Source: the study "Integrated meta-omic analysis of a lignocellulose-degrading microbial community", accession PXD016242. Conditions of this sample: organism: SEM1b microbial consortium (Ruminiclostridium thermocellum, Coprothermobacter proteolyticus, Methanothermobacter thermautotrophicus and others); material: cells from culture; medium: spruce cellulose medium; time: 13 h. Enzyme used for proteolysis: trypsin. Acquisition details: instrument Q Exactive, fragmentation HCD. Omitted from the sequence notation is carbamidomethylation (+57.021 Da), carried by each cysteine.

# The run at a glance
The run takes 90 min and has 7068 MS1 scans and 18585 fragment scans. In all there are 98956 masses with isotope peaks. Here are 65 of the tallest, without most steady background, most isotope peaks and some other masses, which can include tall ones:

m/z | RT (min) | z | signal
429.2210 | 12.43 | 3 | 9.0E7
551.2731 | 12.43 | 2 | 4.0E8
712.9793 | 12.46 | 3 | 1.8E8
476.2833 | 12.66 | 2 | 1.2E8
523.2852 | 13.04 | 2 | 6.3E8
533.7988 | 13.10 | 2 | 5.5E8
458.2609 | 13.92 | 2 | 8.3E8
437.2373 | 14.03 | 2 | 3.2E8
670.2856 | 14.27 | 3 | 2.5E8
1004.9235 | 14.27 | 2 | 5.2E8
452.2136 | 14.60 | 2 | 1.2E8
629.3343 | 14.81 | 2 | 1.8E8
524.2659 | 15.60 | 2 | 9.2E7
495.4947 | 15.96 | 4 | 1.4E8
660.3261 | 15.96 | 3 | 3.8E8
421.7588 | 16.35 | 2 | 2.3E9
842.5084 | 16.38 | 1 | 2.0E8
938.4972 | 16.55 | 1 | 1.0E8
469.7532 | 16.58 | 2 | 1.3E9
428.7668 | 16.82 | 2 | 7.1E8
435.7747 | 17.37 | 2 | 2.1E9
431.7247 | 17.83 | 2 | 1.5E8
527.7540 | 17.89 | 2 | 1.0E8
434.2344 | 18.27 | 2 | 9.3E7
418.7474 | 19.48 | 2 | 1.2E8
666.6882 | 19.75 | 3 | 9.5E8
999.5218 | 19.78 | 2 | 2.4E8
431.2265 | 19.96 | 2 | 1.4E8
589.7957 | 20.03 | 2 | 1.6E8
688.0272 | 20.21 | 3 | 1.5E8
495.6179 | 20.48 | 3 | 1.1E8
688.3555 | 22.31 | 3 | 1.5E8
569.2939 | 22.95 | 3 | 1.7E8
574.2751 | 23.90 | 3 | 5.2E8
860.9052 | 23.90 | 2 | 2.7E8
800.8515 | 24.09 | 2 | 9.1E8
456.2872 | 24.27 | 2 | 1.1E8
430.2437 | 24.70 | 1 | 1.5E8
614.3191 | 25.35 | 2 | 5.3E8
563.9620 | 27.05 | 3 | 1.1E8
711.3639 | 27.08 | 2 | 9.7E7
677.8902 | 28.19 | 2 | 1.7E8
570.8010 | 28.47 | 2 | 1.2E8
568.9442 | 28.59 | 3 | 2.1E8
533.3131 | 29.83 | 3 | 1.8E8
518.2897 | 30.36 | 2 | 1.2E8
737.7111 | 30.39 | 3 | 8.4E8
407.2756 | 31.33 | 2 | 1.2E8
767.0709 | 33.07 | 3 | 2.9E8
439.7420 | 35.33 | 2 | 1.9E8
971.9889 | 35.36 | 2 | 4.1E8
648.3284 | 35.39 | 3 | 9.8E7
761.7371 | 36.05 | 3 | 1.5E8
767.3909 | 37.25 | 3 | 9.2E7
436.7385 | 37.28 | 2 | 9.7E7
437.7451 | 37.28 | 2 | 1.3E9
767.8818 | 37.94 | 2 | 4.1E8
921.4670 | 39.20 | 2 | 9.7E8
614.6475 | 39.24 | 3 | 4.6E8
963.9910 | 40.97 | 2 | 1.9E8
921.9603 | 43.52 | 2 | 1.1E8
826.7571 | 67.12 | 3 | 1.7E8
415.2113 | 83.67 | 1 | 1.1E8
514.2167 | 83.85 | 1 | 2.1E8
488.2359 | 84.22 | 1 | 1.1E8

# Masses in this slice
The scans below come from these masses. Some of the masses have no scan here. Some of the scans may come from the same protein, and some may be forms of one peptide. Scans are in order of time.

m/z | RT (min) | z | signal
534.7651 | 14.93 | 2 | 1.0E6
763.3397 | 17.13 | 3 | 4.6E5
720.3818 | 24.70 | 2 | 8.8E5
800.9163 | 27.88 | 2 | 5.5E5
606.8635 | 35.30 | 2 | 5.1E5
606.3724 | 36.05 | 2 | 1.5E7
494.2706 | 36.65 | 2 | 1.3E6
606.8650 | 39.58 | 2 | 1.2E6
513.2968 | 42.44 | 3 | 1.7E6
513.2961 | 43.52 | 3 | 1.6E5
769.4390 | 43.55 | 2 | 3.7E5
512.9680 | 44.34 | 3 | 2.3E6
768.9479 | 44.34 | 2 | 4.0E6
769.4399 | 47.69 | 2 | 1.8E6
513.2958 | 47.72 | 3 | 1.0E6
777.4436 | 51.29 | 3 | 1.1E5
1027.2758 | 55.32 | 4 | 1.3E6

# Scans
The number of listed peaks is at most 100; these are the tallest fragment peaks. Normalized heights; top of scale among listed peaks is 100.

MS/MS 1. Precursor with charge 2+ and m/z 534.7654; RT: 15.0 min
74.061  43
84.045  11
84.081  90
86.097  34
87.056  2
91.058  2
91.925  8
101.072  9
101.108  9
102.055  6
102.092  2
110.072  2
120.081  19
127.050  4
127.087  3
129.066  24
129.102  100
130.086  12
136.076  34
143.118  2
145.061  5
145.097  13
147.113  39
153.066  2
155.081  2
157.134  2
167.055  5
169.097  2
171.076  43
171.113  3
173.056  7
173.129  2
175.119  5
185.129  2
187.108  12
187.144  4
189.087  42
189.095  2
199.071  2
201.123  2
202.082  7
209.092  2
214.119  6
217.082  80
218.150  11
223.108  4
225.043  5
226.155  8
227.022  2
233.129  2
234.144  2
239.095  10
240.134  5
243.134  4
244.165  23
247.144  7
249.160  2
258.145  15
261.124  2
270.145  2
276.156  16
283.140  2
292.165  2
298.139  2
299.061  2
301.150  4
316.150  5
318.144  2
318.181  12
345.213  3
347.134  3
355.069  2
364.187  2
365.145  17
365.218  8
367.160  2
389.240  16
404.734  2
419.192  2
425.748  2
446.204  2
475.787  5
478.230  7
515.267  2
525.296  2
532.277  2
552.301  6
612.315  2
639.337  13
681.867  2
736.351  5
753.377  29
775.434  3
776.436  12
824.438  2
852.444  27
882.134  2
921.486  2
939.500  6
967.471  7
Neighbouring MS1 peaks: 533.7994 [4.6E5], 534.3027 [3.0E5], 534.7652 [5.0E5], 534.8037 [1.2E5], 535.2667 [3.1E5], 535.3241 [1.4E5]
Possible identities:
* TDVNSYIEK: 0.99
Protein: DivIVA domain-containing protein (Cthe_0361, A3DCC0, Acetivibrio thermocellus)
Marked peaks: 129.102 y(1)-18, 84.081 imm K-17, 217.082 b(2), 74.061 a(1), 189.087 a(2), 147.113 y(1), 86.097 imm L/I, 136.076 imm Y, 753.377 y(6), 852.444 y(7), 365.145 internal NSY, 389.240 y(3), 276.156 y(2), 258.145 y(2)-18, 639.337 y(5), 130.086 y(1)-17, 84.045 imm E-18, 101.108 imm K, 202.082 internal NS, 478.230 internal NSYI, 967.471 y(8), 214.119 internal VN, 102.055 imm E, 552.301 y(4), 316.150 b(3), 736.351 y(6)-17, 243.134 internal IE, 301.150 internal VNS, 347.134 internal NSY-18, 87.056 imm N, 283.140 internal VNS-18, 199.071 b(2)-18, 298.139 b(3)-18, 364.187 internal SYI

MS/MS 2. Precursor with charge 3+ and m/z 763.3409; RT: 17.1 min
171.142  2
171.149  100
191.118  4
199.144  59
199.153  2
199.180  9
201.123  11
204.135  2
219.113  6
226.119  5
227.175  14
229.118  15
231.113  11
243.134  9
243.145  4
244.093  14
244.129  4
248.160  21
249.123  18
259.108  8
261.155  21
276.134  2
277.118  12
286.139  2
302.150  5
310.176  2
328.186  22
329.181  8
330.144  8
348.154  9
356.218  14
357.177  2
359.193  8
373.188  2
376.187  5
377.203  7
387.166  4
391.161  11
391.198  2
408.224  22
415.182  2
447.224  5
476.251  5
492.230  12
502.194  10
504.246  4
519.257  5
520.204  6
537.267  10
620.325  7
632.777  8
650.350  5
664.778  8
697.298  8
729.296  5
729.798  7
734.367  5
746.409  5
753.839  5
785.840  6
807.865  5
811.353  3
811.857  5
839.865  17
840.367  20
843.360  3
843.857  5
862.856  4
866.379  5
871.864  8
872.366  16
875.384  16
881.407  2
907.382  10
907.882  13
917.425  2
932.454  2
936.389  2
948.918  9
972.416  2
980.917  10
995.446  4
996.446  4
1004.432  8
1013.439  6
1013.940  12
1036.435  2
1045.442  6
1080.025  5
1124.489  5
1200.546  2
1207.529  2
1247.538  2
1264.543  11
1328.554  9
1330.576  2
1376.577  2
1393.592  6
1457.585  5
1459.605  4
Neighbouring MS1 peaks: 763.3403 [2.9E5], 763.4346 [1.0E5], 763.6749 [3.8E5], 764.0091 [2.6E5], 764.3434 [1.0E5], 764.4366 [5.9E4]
Possible identities:
* VVEFAGDIEGM[Oxidation]ENM[Oxidation]NKDETK: 0.99
Protein: DivIVA domain-containing protein (Cthe_0361, A3DCC0, Acetivibrio thermocellus)
Marked peaks: 171.149 a(2), 199.144 b(2), 328.186 b(3), 248.160 y(2), 840.367 y(15)-64^2 isotope, 839.865 y(15)-64^2, 872.366 y(15)^2 isotope, 875.384 y(16)-64^2, 244.093 internal AGD, 907.882 y(16)^2 isotope, 1013.940 y(18)-64^2 isotope, 492.230 y(4), 391.161 internal FAGD, 1264.543 y(11)-64, 980.917 y(17)^2, 907.382 y(16)^2, 1328.554 y(11), 948.918 y(17)-64^2, 348.154 internal EFA, 359.193 y(3)-18, 330.144 internal EFA-18, 697.298 y(18)^3, 871.864 y(15)^2, 664.778 y(11)^2, 632.777 y(11)-64^2, 377.203 y(3), 729.798 y(12)^2 isotope, 620.325 y(5), 1393.592 y(12)-64, 785.840 y(13)^2, 1045.442 y(18)^2, 1013.439 y(18)-64^2, 376.187 internal VEF, 302.150 y(5)-17^2, 729.296 y(12)^2, 1457.585 y(12), 734.367 y(6), 843.857 y(14)^2 isotope, 811.857 y(14)-64^2 isotope, 753.839 y(13)-64^2, 1124.489 y(9), 447.224 internal VEFA, 862.856 y(15)-18^2, 996.446 y(8) isotope, 995.446 y(8), 843.360 y(14)^2, 811.353 y(14)-64^2, 357.177 internal AGDI, 881.407 y(7), 1207.529 y(10)-64, 1036.435 y(18)-18^2, 310.176 b(3)-18, 276.134 internal FAG, 286.139 internal GDI, 415.182 internal GDIE

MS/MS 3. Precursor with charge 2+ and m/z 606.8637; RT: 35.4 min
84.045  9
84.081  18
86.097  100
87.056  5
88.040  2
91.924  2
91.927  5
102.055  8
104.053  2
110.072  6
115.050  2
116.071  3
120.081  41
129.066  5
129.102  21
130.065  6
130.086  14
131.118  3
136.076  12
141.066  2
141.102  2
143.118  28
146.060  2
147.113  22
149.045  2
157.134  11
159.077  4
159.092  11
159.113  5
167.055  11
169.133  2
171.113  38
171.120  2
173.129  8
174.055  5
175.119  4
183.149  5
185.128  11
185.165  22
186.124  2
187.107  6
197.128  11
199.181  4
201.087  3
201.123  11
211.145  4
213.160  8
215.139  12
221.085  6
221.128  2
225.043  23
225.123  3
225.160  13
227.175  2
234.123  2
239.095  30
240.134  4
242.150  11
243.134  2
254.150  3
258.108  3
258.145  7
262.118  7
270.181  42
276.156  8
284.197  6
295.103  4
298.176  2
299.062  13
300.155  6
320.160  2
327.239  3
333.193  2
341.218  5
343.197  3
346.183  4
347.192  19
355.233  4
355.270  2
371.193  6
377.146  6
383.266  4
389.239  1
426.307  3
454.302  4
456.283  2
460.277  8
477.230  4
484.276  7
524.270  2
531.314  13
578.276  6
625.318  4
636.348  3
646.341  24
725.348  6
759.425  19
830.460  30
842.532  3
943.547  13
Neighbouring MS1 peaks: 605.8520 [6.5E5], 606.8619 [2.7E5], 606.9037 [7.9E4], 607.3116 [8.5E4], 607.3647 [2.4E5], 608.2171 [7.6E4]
Possible identities:
* GLVIALN[Deamidated]AIAEK: 0.99
Protein: Large ribosomal subunit protein uL10 (rplJ, A3DIZ2, Acetivibrio thermocellus)
Marked peaks: 86.097 imm L/I, 270.181 b(3), 171.113 b(2), 830.460 y(8), 143.118 a(2), 646.341 y(6), 147.113 y(1), 185.165 internal LV-28, 129.102 y(1)-18, 759.425 y(7), 347.192 y(3), 84.081 imm K-17, 130.086 y(1)-17, 943.547 y(9), 531.314 y(5), 157.134 internal IA-28, 185.128 internal IA, 84.045 imm E-18, 213.160 internal LV, 102.055 imm E, 276.156 y(2), 460.277 y(4), 258.145 y(2)-18, 300.155 internal ALN[Deamidated], 284.197 internal VIA, 371.193 internal ALN[Deamidated]A, 454.302 b(5), 383.266 b(4), 426.307 a(5), 201.087 internal AE, 355.270 a(4)

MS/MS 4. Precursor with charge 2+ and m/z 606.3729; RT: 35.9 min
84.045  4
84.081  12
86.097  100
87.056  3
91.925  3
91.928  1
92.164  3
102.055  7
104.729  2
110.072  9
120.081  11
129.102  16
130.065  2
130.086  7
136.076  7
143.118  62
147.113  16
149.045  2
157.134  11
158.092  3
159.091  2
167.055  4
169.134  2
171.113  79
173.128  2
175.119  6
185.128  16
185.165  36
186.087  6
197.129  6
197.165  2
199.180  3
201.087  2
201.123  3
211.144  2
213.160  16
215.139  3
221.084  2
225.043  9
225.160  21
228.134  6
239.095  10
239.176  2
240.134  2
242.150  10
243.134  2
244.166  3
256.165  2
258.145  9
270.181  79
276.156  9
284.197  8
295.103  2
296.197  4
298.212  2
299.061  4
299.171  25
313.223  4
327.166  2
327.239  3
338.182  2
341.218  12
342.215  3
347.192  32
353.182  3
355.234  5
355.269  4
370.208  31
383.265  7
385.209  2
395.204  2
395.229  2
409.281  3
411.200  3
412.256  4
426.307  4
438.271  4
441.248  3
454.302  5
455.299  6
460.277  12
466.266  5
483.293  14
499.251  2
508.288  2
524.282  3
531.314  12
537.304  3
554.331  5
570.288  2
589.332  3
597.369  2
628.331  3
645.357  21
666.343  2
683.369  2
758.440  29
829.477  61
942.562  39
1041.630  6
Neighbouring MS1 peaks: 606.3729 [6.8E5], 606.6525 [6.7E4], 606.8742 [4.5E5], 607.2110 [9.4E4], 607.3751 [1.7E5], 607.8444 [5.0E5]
Relative to scan 3, this peptide measures about 0.98 Da lighter. The peaks in common include that scan's b(3), b(4), b(5), y(1), y(2), y(3), y(4) and y(5). Shifted by that mass: scan 3's y(6) to 645.357, y(7) to 758.440, y(8) to 829.477, y(9) to 942.562.
Possible identities:
* GLVIALNAIAEK: 0.99
Protein: Large ribosomal subunit protein uL10 (rplJ, A3DIZ2, Acetivibrio thermocellus)
Marked peaks: 86.097 imm L/I, 171.113 b(2), 270.181 b(3), 143.118 a(2), 829.477 y(8), 942.562 y(9), 185.165 internal LV-28, 347.192 y(3), 370.208 internal ALNA, 758.440 y(7), 299.171 internal ALN, 645.357 y(6), 129.102 y(1)-18, 185.128 internal IA, 147.113 y(1), 213.160 internal LV, 460.277 y(4), 531.314 y(5), 84.081 imm K-17, 157.134 internal IA-28, 276.156 y(2), 258.145 y(2)-18, 284.197 internal VIA, 383.265 b(4), 130.086 y(1)-17, 102.055 imm E, 1041.630 y(10), 186.087 internal NA, 228.134 internal LN, 454.302 b(5), 84.045 imm E-18, 426.307 a(5), 412.256 internal IALN, 355.269 a(4), 158.092 internal NA-28, 628.331 y(6)-17, 87.056 imm N, 256.165 internal AIA, 201.087 internal AE, 385.209 internal AIAE, 298.212 internal IAL, 597.369 p-18^2

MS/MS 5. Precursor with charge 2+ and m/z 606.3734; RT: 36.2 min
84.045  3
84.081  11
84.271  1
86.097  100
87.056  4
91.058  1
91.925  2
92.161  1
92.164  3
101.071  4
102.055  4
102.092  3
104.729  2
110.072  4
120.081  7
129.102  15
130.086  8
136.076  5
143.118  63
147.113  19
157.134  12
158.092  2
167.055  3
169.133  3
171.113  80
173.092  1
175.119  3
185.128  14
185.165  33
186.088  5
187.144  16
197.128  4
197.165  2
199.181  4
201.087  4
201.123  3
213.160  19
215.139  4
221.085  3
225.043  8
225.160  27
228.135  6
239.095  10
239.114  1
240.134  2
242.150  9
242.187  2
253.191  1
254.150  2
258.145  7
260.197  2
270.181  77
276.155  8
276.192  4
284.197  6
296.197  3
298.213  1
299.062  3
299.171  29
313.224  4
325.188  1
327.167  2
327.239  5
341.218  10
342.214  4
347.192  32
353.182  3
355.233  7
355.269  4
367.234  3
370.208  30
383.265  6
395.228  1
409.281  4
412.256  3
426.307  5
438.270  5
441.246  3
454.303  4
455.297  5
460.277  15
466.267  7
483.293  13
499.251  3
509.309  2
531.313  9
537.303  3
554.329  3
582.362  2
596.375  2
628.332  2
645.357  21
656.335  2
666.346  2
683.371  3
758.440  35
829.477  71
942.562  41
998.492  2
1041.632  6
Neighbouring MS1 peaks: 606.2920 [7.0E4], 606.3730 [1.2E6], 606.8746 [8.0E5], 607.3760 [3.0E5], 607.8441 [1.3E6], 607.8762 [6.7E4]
Same precursor as scan 4 and at about the same time. The peaks in common include that scan's y(3), y(4), y(5), y(6), y(7), y(8), y(9) and y(10).
Possible identities:
* GLVIALNAIAEK: 0.99
Protein: Large ribosomal subunit protein uL10 (rplJ, A3DIZ2, Acetivibrio thermocellus)
Marked peaks: 86.097 imm L/I, 171.113 b(2), 270.181 b(3), 829.477 y(8), 143.118 a(2), 942.562 y(9), 758.440 y(7), 185.165 internal LV-28, 347.192 y(3), 370.208 internal ALNA, 299.171 internal ALN, 645.357 y(6), 213.160 internal LV, 147.113 y(1), 460.277 y(4), 129.102 y(1)-18, 185.128 internal IA, 157.134 internal IA-28, 84.081 imm K-17, 531.313 y(5), 130.086 y(1)-17, 276.155 y(2), 258.145 y(2)-18, 284.197 internal VIA, 1041.632 y(10), 228.135 internal LN, 383.265 b(4), 186.088 internal NA, 426.307 a(5), 102.055 imm E, 454.303 b(5), 355.269 a(4), 201.087 internal AE, 87.056 imm N, 84.045 imm E-18, 412.256 internal IALN, 628.332 y(6)-17, 158.092 internal NA-28, 242.187 a(3), 298.213 internal IAL, 173.092 internal AE-28

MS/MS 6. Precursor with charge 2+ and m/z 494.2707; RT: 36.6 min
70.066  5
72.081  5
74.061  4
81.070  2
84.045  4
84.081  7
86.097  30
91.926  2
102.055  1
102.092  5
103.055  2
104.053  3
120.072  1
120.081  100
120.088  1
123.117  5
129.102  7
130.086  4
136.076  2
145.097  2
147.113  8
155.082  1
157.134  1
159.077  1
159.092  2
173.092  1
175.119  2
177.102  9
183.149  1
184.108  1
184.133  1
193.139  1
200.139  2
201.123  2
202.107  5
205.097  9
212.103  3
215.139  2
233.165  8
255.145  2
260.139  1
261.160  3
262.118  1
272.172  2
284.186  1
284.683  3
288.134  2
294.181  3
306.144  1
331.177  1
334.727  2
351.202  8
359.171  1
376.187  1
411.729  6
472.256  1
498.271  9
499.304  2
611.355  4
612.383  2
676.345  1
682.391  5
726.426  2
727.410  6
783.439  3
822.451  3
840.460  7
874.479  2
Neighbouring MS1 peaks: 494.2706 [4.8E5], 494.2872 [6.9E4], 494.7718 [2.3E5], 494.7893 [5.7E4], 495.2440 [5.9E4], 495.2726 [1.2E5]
Possible identities:
* FGTALFGFK: 0.99
Protein: DivIVA domain-containing protein (Cthe_0361, A3DCC0, Acetivibrio thermocellus)
Marked peaks: 120.081 imm F, 86.097 imm L/I, 205.097 b(2), 177.102 a(2), 498.271 y(4), 233.165 internal LF-28, 147.113 y(1), 351.202 y(3), 129.102 y(1)-18, 84.081 imm K-17, 840.460 y(8), 411.729 y(8)-18^2, 682.391 y(6), 130.086 y(1)-17, 611.355 y(5), 74.061 imm T, 822.451 y(8)-18, 783.439 y(7), 294.181 y(2), 261.160 internal LF, 145.097 internal TA-28, 288.134 b(3)-18, 173.092 internal TA, 159.077 internal GT, 155.082 internal TA-18, 676.345 b(7)-18, 306.144 b(3), 359.171 b(4)-18, 472.256 b(5)-18

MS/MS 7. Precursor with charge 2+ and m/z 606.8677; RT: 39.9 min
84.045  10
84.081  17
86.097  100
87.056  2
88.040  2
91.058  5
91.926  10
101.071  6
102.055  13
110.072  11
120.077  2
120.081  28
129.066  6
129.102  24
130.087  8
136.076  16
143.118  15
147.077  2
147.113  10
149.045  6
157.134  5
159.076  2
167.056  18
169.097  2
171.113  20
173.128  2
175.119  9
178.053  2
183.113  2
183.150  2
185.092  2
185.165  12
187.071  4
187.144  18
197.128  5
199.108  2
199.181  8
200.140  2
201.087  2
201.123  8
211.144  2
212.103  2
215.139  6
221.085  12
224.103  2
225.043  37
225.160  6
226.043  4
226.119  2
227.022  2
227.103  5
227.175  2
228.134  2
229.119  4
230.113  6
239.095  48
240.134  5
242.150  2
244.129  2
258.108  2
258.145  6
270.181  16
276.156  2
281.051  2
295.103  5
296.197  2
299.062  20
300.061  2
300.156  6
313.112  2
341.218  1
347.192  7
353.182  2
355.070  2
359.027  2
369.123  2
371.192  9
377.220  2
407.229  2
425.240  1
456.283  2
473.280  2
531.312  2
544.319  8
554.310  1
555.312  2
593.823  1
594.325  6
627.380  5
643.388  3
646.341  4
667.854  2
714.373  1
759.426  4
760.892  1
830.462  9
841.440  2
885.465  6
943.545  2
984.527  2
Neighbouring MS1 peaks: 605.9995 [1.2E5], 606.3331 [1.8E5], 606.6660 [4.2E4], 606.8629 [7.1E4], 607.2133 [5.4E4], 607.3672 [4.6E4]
Same precursor as scan 3, but 5 min later. Shared peaks include that scan's y(1), y(2), y(3), y(5), y(6), y(7), y(8) and y(9).
Possible identities:
* GLVIALN[Deamidated]AIAEK: 0.99
Protein: Large ribosomal subunit protein uL10 (rplJ, A3DIZ2, Acetivibrio thermocellus)
Marked peaks: 86.097 imm L/I, 129.102 y(1)-18, 171.113 b(2), 84.081 imm K-17, 270.181 b(3), 143.118 a(2), 102.055 imm E, 84.045 imm E-18, 147.113 y(1), 371.192 internal ALN[Deamidated]A, 830.462 y(8), 130.087 y(1)-17, 347.192 y(3), 300.156 internal ALN[Deamidated], 258.145 y(2)-18, 646.341 y(6), 759.426 y(7), 943.545 y(9), 531.312 y(5), 276.156 y(2)

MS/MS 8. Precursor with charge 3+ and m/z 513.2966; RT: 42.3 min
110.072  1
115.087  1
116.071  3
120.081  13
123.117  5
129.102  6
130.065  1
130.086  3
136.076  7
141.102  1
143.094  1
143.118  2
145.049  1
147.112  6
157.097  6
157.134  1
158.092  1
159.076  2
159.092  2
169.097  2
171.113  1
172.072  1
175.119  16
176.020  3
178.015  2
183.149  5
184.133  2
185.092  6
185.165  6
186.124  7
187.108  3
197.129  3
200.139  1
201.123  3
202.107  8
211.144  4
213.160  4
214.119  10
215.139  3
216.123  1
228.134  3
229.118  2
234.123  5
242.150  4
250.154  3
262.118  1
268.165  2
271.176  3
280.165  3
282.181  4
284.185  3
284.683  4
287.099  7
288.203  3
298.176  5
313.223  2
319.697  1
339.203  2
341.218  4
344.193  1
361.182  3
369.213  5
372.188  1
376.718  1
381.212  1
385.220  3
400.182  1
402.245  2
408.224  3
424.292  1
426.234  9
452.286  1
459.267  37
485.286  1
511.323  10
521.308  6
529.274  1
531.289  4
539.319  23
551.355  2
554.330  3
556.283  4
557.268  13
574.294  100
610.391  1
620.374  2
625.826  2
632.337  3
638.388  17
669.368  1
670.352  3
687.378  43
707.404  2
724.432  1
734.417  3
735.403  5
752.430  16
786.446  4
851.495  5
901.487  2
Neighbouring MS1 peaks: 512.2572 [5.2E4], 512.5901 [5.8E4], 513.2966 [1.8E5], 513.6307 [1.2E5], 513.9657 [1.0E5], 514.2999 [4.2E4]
Possible identities:
* SPIAGLVNVLN[Deamidated]GNIR: 0.99
Protein: Large ribosomal subunit protein uL10 (rplJ, A3DIZ2, Acetivibrio thermocellus)
Marked peaks: 574.294 y(5), 687.378 y(6), 459.267 y(4), 539.319 b(6), 638.388 b(7), 175.119 y(1), 752.430 b(8), 557.268 y(5)-17, 511.323 a(6), 214.119 internal VN, 426.234 b(5), 287.099 internal N[Deamidated]GN, 186.124 internal VN-28, 185.165 internal LV-28, 521.308 b(6)-18, 185.092 b(2), 157.097 a(2), 298.176 b(3), 735.403 b(8)-17, 183.149 internal PI-28, 369.213 b(4), 851.495 b(9), 282.181 internal PIA, 341.218 a(4), 242.150 internal IAG, 211.144 internal PI, 786.446 y(7), 213.160 internal LV, 288.203 y(2), 734.417 b(8)-18, 385.220 y(3)-17, 408.224 b(5)-18, 280.165 b(3)-18, 670.352 y(6)-17, 201.123 internal LN[Deamidated]-28, 271.176 y(2)-17, 228.134 internal NI, 229.118 internal LN[Deamidated], 339.203 internal PIAG, 551.355 internal PIAGLV, 402.245 y(3), 620.374 b(7)-18, 143.118 internal GL-28, 171.113 internal GL, 158.092 y(1)-17, 452.286 internal PIAGL, 400.182 internal LN[Deamidated]GN, 610.391 a(7), 172.072 internal GN, 344.193 y(6)^2, 200.139 internal NI-28, 724.432 a(8)

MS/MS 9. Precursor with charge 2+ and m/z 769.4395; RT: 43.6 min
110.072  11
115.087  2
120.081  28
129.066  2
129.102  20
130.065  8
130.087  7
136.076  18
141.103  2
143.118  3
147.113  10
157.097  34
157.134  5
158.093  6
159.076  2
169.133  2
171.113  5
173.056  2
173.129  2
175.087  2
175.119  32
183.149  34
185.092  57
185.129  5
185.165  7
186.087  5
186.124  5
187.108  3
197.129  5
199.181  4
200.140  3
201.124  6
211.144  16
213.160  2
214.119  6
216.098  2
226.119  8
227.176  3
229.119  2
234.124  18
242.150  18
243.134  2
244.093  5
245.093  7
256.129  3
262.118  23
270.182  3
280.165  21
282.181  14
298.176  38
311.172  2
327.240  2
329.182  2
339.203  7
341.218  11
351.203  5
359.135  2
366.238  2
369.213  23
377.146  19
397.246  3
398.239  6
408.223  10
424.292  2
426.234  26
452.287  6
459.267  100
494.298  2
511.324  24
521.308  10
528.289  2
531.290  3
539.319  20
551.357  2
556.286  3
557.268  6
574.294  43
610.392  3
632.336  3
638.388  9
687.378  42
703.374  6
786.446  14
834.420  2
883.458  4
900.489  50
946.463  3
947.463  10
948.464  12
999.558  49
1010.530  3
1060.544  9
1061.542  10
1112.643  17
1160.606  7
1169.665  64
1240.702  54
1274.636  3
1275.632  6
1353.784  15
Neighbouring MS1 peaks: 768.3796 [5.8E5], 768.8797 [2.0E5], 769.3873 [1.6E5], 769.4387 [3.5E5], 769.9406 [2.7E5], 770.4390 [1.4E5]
The same neutral mass as scan 8, at another charge. Recurring here: that scan's b(5), b(6), b(7), y(1), y(4), y(5), y(6) and y(7).
Possible identities:
* SPIAGLVNVLN[Deamidated]GNIR: 0.99
Protein: Large ribosomal subunit protein uL10 (rplJ, A3DIZ2, Acetivibrio thermocellus)
Marked peaks: 459.267 y(4), 1169.665 y(11), 185.092 b(2), 1240.702 y(12), 900.489 y(8), 999.558 y(9), 574.294 y(5), 687.378 y(6), 298.176 b(3), 157.097 a(2), 183.149 internal PI-28, 175.119 y(1), 426.234 b(5), 511.324 a(6), 369.213 b(4), 280.165 b(3)-18, 539.319 b(6), 242.150 internal IAG, 1112.643 y(10), 211.144 internal PI, 1353.784 y(13), 282.181 internal PIA, 786.446 y(7), 341.218 a(4), 408.223 b(5)-18, 521.308 b(6)-18, 638.388 b(7), 185.165 internal LV-28, 339.203 internal PIAG, 201.124 internal LN[Deamidated]-28, 214.119 internal VN, 158.093 y(1)-17, 557.268 y(5)-17, 452.287 internal PIAGL, 398.239 a(5), 351.203 b(4)-18, 171.113 internal GL, 186.124 internal VN-28, 157.134 internal IA-28, 185.129 internal IA, 883.458 y(8)-17, 270.182 a(3), 610.392 a(7), 143.118 internal GL-28, 213.160 internal LV, 129.066 internal AG, 173.056 internal N[Deamidated]G, 229.119 internal LN[Deamidated], 551.357 internal PIAGLV

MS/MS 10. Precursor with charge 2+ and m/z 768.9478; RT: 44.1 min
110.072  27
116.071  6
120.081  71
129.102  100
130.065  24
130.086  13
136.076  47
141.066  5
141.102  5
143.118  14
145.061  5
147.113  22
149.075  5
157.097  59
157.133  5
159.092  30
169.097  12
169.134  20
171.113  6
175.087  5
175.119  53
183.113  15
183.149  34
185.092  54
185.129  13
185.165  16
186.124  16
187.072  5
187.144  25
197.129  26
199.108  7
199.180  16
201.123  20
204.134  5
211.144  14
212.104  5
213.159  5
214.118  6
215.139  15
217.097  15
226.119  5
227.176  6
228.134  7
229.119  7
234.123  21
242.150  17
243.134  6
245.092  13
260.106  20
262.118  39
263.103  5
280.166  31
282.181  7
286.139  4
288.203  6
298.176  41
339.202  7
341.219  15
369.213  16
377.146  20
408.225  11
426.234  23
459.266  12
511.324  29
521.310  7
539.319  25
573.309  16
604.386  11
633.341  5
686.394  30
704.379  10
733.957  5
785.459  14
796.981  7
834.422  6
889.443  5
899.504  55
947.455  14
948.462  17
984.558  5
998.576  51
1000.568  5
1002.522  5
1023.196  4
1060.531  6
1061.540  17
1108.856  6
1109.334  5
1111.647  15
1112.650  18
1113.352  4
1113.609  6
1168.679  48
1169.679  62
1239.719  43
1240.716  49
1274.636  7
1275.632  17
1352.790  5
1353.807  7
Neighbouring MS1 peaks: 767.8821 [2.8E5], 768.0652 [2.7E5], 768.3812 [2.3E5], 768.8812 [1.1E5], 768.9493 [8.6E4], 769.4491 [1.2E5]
Relative to scan 9, this peptide measures about 0.98 Da lighter. Recurring here: scan 9's b(2), b(3), b(4), b(5), b(6), y(1) and y(4). Moved by the same mass: scan 9's y(5) to 573.309, y(6) to 686.394, y(7) to 785.459, y(8) to 899.504, y(9) to 998.576.
Possible identities:
* SPIAGLVNVLNGNIR: 0.99
Protein: Large ribosomal subunit protein uL10 (rplJ, A3DIZ2, Acetivibrio thermocellus)
Marked peaks: 1169.679 y(11) isotope, 157.097 a(2), 899.504 y(8), 185.092 b(2), 175.119 y(1), 998.576 y(9), 1240.716 y(12) isotope, 1168.679 y(11), 1239.719 y(12), 298.176 b(3), 280.166 b(3)-18, 686.394 y(6), 511.324 a(6), 539.319 b(6), 426.234 b(5), 1112.650 y(10) isotope, 242.150 internal IAG, 369.213 b(4), 573.309 y(5), 1111.647 y(10), 341.219 a(4), 785.459 y(7), 459.266 y(4), 408.225 b(5)-18, 521.310 b(6)-18, 339.202 internal PIAG, 282.181 internal PIA, 288.203 y(2), 1352.790 y(13)

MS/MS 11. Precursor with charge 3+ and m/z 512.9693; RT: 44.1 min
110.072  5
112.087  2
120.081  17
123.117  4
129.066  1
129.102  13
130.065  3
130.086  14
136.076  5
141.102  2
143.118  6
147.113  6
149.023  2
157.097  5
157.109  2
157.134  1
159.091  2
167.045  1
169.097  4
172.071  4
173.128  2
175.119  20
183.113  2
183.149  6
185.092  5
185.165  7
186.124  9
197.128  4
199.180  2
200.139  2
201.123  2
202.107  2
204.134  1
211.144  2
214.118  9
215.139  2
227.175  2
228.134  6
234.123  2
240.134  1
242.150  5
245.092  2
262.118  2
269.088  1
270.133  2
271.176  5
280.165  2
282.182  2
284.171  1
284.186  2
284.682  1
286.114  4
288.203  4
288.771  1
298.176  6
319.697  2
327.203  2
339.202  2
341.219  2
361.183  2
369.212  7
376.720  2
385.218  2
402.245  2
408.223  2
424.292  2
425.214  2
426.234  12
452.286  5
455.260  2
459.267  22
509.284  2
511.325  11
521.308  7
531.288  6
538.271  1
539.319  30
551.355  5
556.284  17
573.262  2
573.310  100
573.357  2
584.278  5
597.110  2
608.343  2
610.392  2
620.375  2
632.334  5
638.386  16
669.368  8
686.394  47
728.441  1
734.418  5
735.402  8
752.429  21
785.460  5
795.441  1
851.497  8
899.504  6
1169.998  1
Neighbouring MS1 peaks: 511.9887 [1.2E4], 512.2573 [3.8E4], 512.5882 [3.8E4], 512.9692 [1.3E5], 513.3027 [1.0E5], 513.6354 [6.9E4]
The same neutral mass as scan 10, at another charge and at about the same time. Shared peaks include that scan's b(6), y(1), y(2), y(4), y(5), y(6), y(7) and y(8).
Possible identities:
* SPIAGLVNVLNGNIR: 0.99
Protein: Large ribosomal subunit protein uL10 (rplJ, A3DIZ2, Acetivibrio thermocellus)
Marked peaks: 573.310 y(5), 686.394 y(6), 539.319 b(6), 459.267 y(4), 752.429 b(8), 175.119 y(1), 556.284 y(5)-17, 638.386 b(7), 426.234 b(5), 511.325 a(6), 214.118 internal VN, 186.124 internal VN-28, 669.368 y(6)-17, 735.402 b(8)-17, 851.497 b(9), 369.212 b(4), 521.308 b(6)-18, 228.134 internal LN, 899.504 y(8), 298.176 b(3), 183.149 internal PI-28, 785.460 y(7), 157.097 a(2), 242.150 internal IAG, 271.176 y(2)-17, 185.092 b(2), 452.286 internal PIAGL, 551.355 internal PIAGLV, 734.418 b(8)-18, 288.203 y(2), 172.071 internal NG, 286.114 internal NGN, 200.139 internal LN-28, 339.202 internal PIAG, 402.245 y(3), 282.182 internal PIA, 280.165 b(3)-18, 408.223 b(5)-18, 327.203 internal LVN, 385.218 y(3)-17, 112.087 imm R-17, 610.392 a(7), 620.375 b(7)-18, 341.219 a(4), 157.109 y(1)-18, 211.144 internal PI, 129.066 internal AG

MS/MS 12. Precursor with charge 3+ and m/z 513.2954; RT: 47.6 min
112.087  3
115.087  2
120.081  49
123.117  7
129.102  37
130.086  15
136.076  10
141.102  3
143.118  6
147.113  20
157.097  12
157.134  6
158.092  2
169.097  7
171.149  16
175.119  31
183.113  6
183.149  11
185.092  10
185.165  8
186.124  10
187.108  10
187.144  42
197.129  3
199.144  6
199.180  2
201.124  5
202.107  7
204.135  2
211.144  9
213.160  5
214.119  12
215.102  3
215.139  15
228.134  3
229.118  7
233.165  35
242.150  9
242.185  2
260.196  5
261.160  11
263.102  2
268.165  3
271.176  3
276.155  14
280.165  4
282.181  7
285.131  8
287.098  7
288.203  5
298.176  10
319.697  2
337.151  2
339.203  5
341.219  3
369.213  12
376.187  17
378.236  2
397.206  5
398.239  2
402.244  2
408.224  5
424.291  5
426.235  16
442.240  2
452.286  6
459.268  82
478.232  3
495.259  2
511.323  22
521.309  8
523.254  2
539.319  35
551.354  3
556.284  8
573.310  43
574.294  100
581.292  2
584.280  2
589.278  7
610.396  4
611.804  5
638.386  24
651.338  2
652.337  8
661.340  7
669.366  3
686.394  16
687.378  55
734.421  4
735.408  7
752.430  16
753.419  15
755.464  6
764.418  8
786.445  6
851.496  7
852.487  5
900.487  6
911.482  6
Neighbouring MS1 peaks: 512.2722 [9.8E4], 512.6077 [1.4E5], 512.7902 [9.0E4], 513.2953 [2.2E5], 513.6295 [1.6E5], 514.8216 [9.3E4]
Same neutral mass as scan 9, in a different charge state, but 4 min later. Recurring here: scan 9's b(6), b(7), y(1), y(4), y(5), y(6), y(7) and y(8).
Possible identities:
* SPIAGLVNVLN[Deamidated]GNIR: 0.98
Protein: Large ribosomal subunit protein uL10 (rplJ, A3DIZ2, Acetivibrio thermocellus)
Marked peaks: 574.294 y(5), 459.268 y(4), 687.378 y(6), 539.319 b(6), 175.119 y(1), 638.386 b(7), 511.323 a(6), 752.430 b(8), 426.235 b(5), 157.097 a(2), 369.213 b(4), 214.119 internal VN, 183.149 internal PI-28, 185.092 b(2), 186.124 internal VN-28, 298.176 b(3), 242.150 internal IAG, 211.144 internal PI, 185.165 internal LV-28, 521.309 b(6)-18, 282.181 internal PIA, 851.496 b(9), 229.118 internal LN[Deamidated], 735.408 b(8)-17, 287.098 internal N[Deamidated]GN, 900.487 y(8), 786.445 y(7), 452.286 internal PIAGL, 288.203 y(2), 213.160 internal LV, 408.224 b(5)-18, 201.124 internal LN[Deamidated]-28, 339.203 internal PIAG, 280.165 b(3)-18, 734.421 b(8)-18, 112.087 imm R-17, 551.354 internal PIAGLV, 271.176 y(2)-17, 341.219 a(4), 228.134 internal NI, 398.239 a(5), 442.240 y(4)-17, 158.092 y(1)-17, 402.244 y(3)

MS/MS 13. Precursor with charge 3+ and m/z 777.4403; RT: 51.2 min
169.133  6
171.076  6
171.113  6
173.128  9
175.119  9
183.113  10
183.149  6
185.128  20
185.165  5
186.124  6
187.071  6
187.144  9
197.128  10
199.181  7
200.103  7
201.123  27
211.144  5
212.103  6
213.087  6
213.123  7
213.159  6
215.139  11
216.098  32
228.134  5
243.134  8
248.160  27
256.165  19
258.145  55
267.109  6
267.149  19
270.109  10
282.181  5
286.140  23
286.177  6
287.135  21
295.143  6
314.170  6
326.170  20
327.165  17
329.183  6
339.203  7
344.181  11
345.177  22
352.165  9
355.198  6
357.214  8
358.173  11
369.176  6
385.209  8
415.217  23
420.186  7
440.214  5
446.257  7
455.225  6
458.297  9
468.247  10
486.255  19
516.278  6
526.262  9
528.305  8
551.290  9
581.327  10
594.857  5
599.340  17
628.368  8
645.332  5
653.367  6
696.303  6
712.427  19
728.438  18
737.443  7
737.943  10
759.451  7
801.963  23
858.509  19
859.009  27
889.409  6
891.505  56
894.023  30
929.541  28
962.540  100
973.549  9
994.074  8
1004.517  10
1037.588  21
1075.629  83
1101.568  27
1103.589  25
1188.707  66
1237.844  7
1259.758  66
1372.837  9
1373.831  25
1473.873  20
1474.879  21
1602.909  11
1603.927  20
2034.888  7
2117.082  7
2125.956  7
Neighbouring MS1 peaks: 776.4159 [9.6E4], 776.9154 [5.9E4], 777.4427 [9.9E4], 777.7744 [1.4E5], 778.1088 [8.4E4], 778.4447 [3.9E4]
Possible identities:
* SGLSQAALETLAIIAYNRPITK: 0.98
Protein: Segregation and condensation protein B (scpB, A3DD94, Acetivibrio thermocellus)
Marked peaks: 962.540 y(8), 1075.629 y(9), 1259.758 y(11), 1188.707 y(10), 891.505 y(7), 258.145 b(3), 216.098 internal SQ, 894.023 y(16)^2, 929.541 y(17)^2, 859.009 y(15)^2 isotope, 248.160 y(2), 201.123 internal LS, 801.963 y(14)^2, 415.217 internal ALET, 345.177 b(4), 1474.879 y(13) isotope, 287.135 internal SQA, 185.128 internal AL, 1473.873 y(13), 326.170 internal LET-18, 1603.927 y(14) isotope, 858.509 y(15)^2, 256.165 internal AAL, 728.438 y(6), 327.165 b(4)-18, 215.139 internal TL, 1602.909 y(14), 344.181 internal LET, 358.173 internal SQAA, 183.113 internal LS-18, 197.128 internal TL-18, 737.943 y(13)^2 isotope, 458.297 y(4), 1372.837 y(12), 173.128 internal LS-28, 526.262 b(6)-18, 187.144 internal TL-28, 243.134 internal LE, 385.209 internal AALE, 200.103 internal QA, 737.443 y(13)^2, 446.257 y(7)^2, 329.183 internal LSQ, 286.177 internal TLA, 455.225 b(5)-18, 314.170 internal ALE, 183.149 internal PI-28, 171.113 internal GL, 594.857 y(10)^2, 211.144 internal PI

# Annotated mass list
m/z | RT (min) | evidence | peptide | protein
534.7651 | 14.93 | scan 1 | TDVNSYIEK | DivIVA domain-containing protein (A3DCC0)
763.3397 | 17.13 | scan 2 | VVEFAGDIEGM[Oxidation]ENM[Oxidation]NKDETK | DivIVA domain-containing protein (A3DCC0)
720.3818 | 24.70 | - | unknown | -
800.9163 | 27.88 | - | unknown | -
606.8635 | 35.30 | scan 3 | GLVIALN[Deamidated]AIAEK | rplJ
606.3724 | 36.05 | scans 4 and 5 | GLVIALNAIAEK | rplJ
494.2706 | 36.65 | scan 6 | FGTALFGFK | DivIVA domain-containing protein (A3DCC0)
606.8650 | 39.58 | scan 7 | GLVIALN[Deamidated]AIAEK | rplJ
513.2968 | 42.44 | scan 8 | SPIAGLVNVLN[Deamidated]GNIR | rplJ
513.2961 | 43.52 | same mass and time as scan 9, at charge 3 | SPIAGLVNVLN[Deamidated]GNIR | rplJ
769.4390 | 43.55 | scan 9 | SPIAGLVNVLN[Deamidated]GNIR | rplJ
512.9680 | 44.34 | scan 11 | SPIAGLVNVLNGNIR | rplJ
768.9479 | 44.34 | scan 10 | SPIAGLVNVLNGNIR | rplJ
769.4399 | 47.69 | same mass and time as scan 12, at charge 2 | SPIAGLVNVLN[Deamidated]GNIR | rplJ
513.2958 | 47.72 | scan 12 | SPIAGLVNVLN[Deamidated]GNIR | rplJ
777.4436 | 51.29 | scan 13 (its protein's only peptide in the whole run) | SGLSQAALETLAIIAYNRPITK | scpB (rests on one peptide)
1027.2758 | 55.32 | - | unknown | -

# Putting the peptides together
- Scans 1, 2 and 6: 3 peptides of DivIVA domain-containing protein (Cthe_0361, A3DCC0, Acetivibrio thermocellus). These scans cover residues 7-15, 17-25 and 140-159 of its 188 residues.
- Scans 3, 4, 5, 7, 8, 9, 10, 11 and 12: 2 peptides of Large ribosomal subunit protein uL10 (rplJ, A3DIZ2, Acetivibrio thermocellus). These scans cover residues 147-173 of its 178 residues.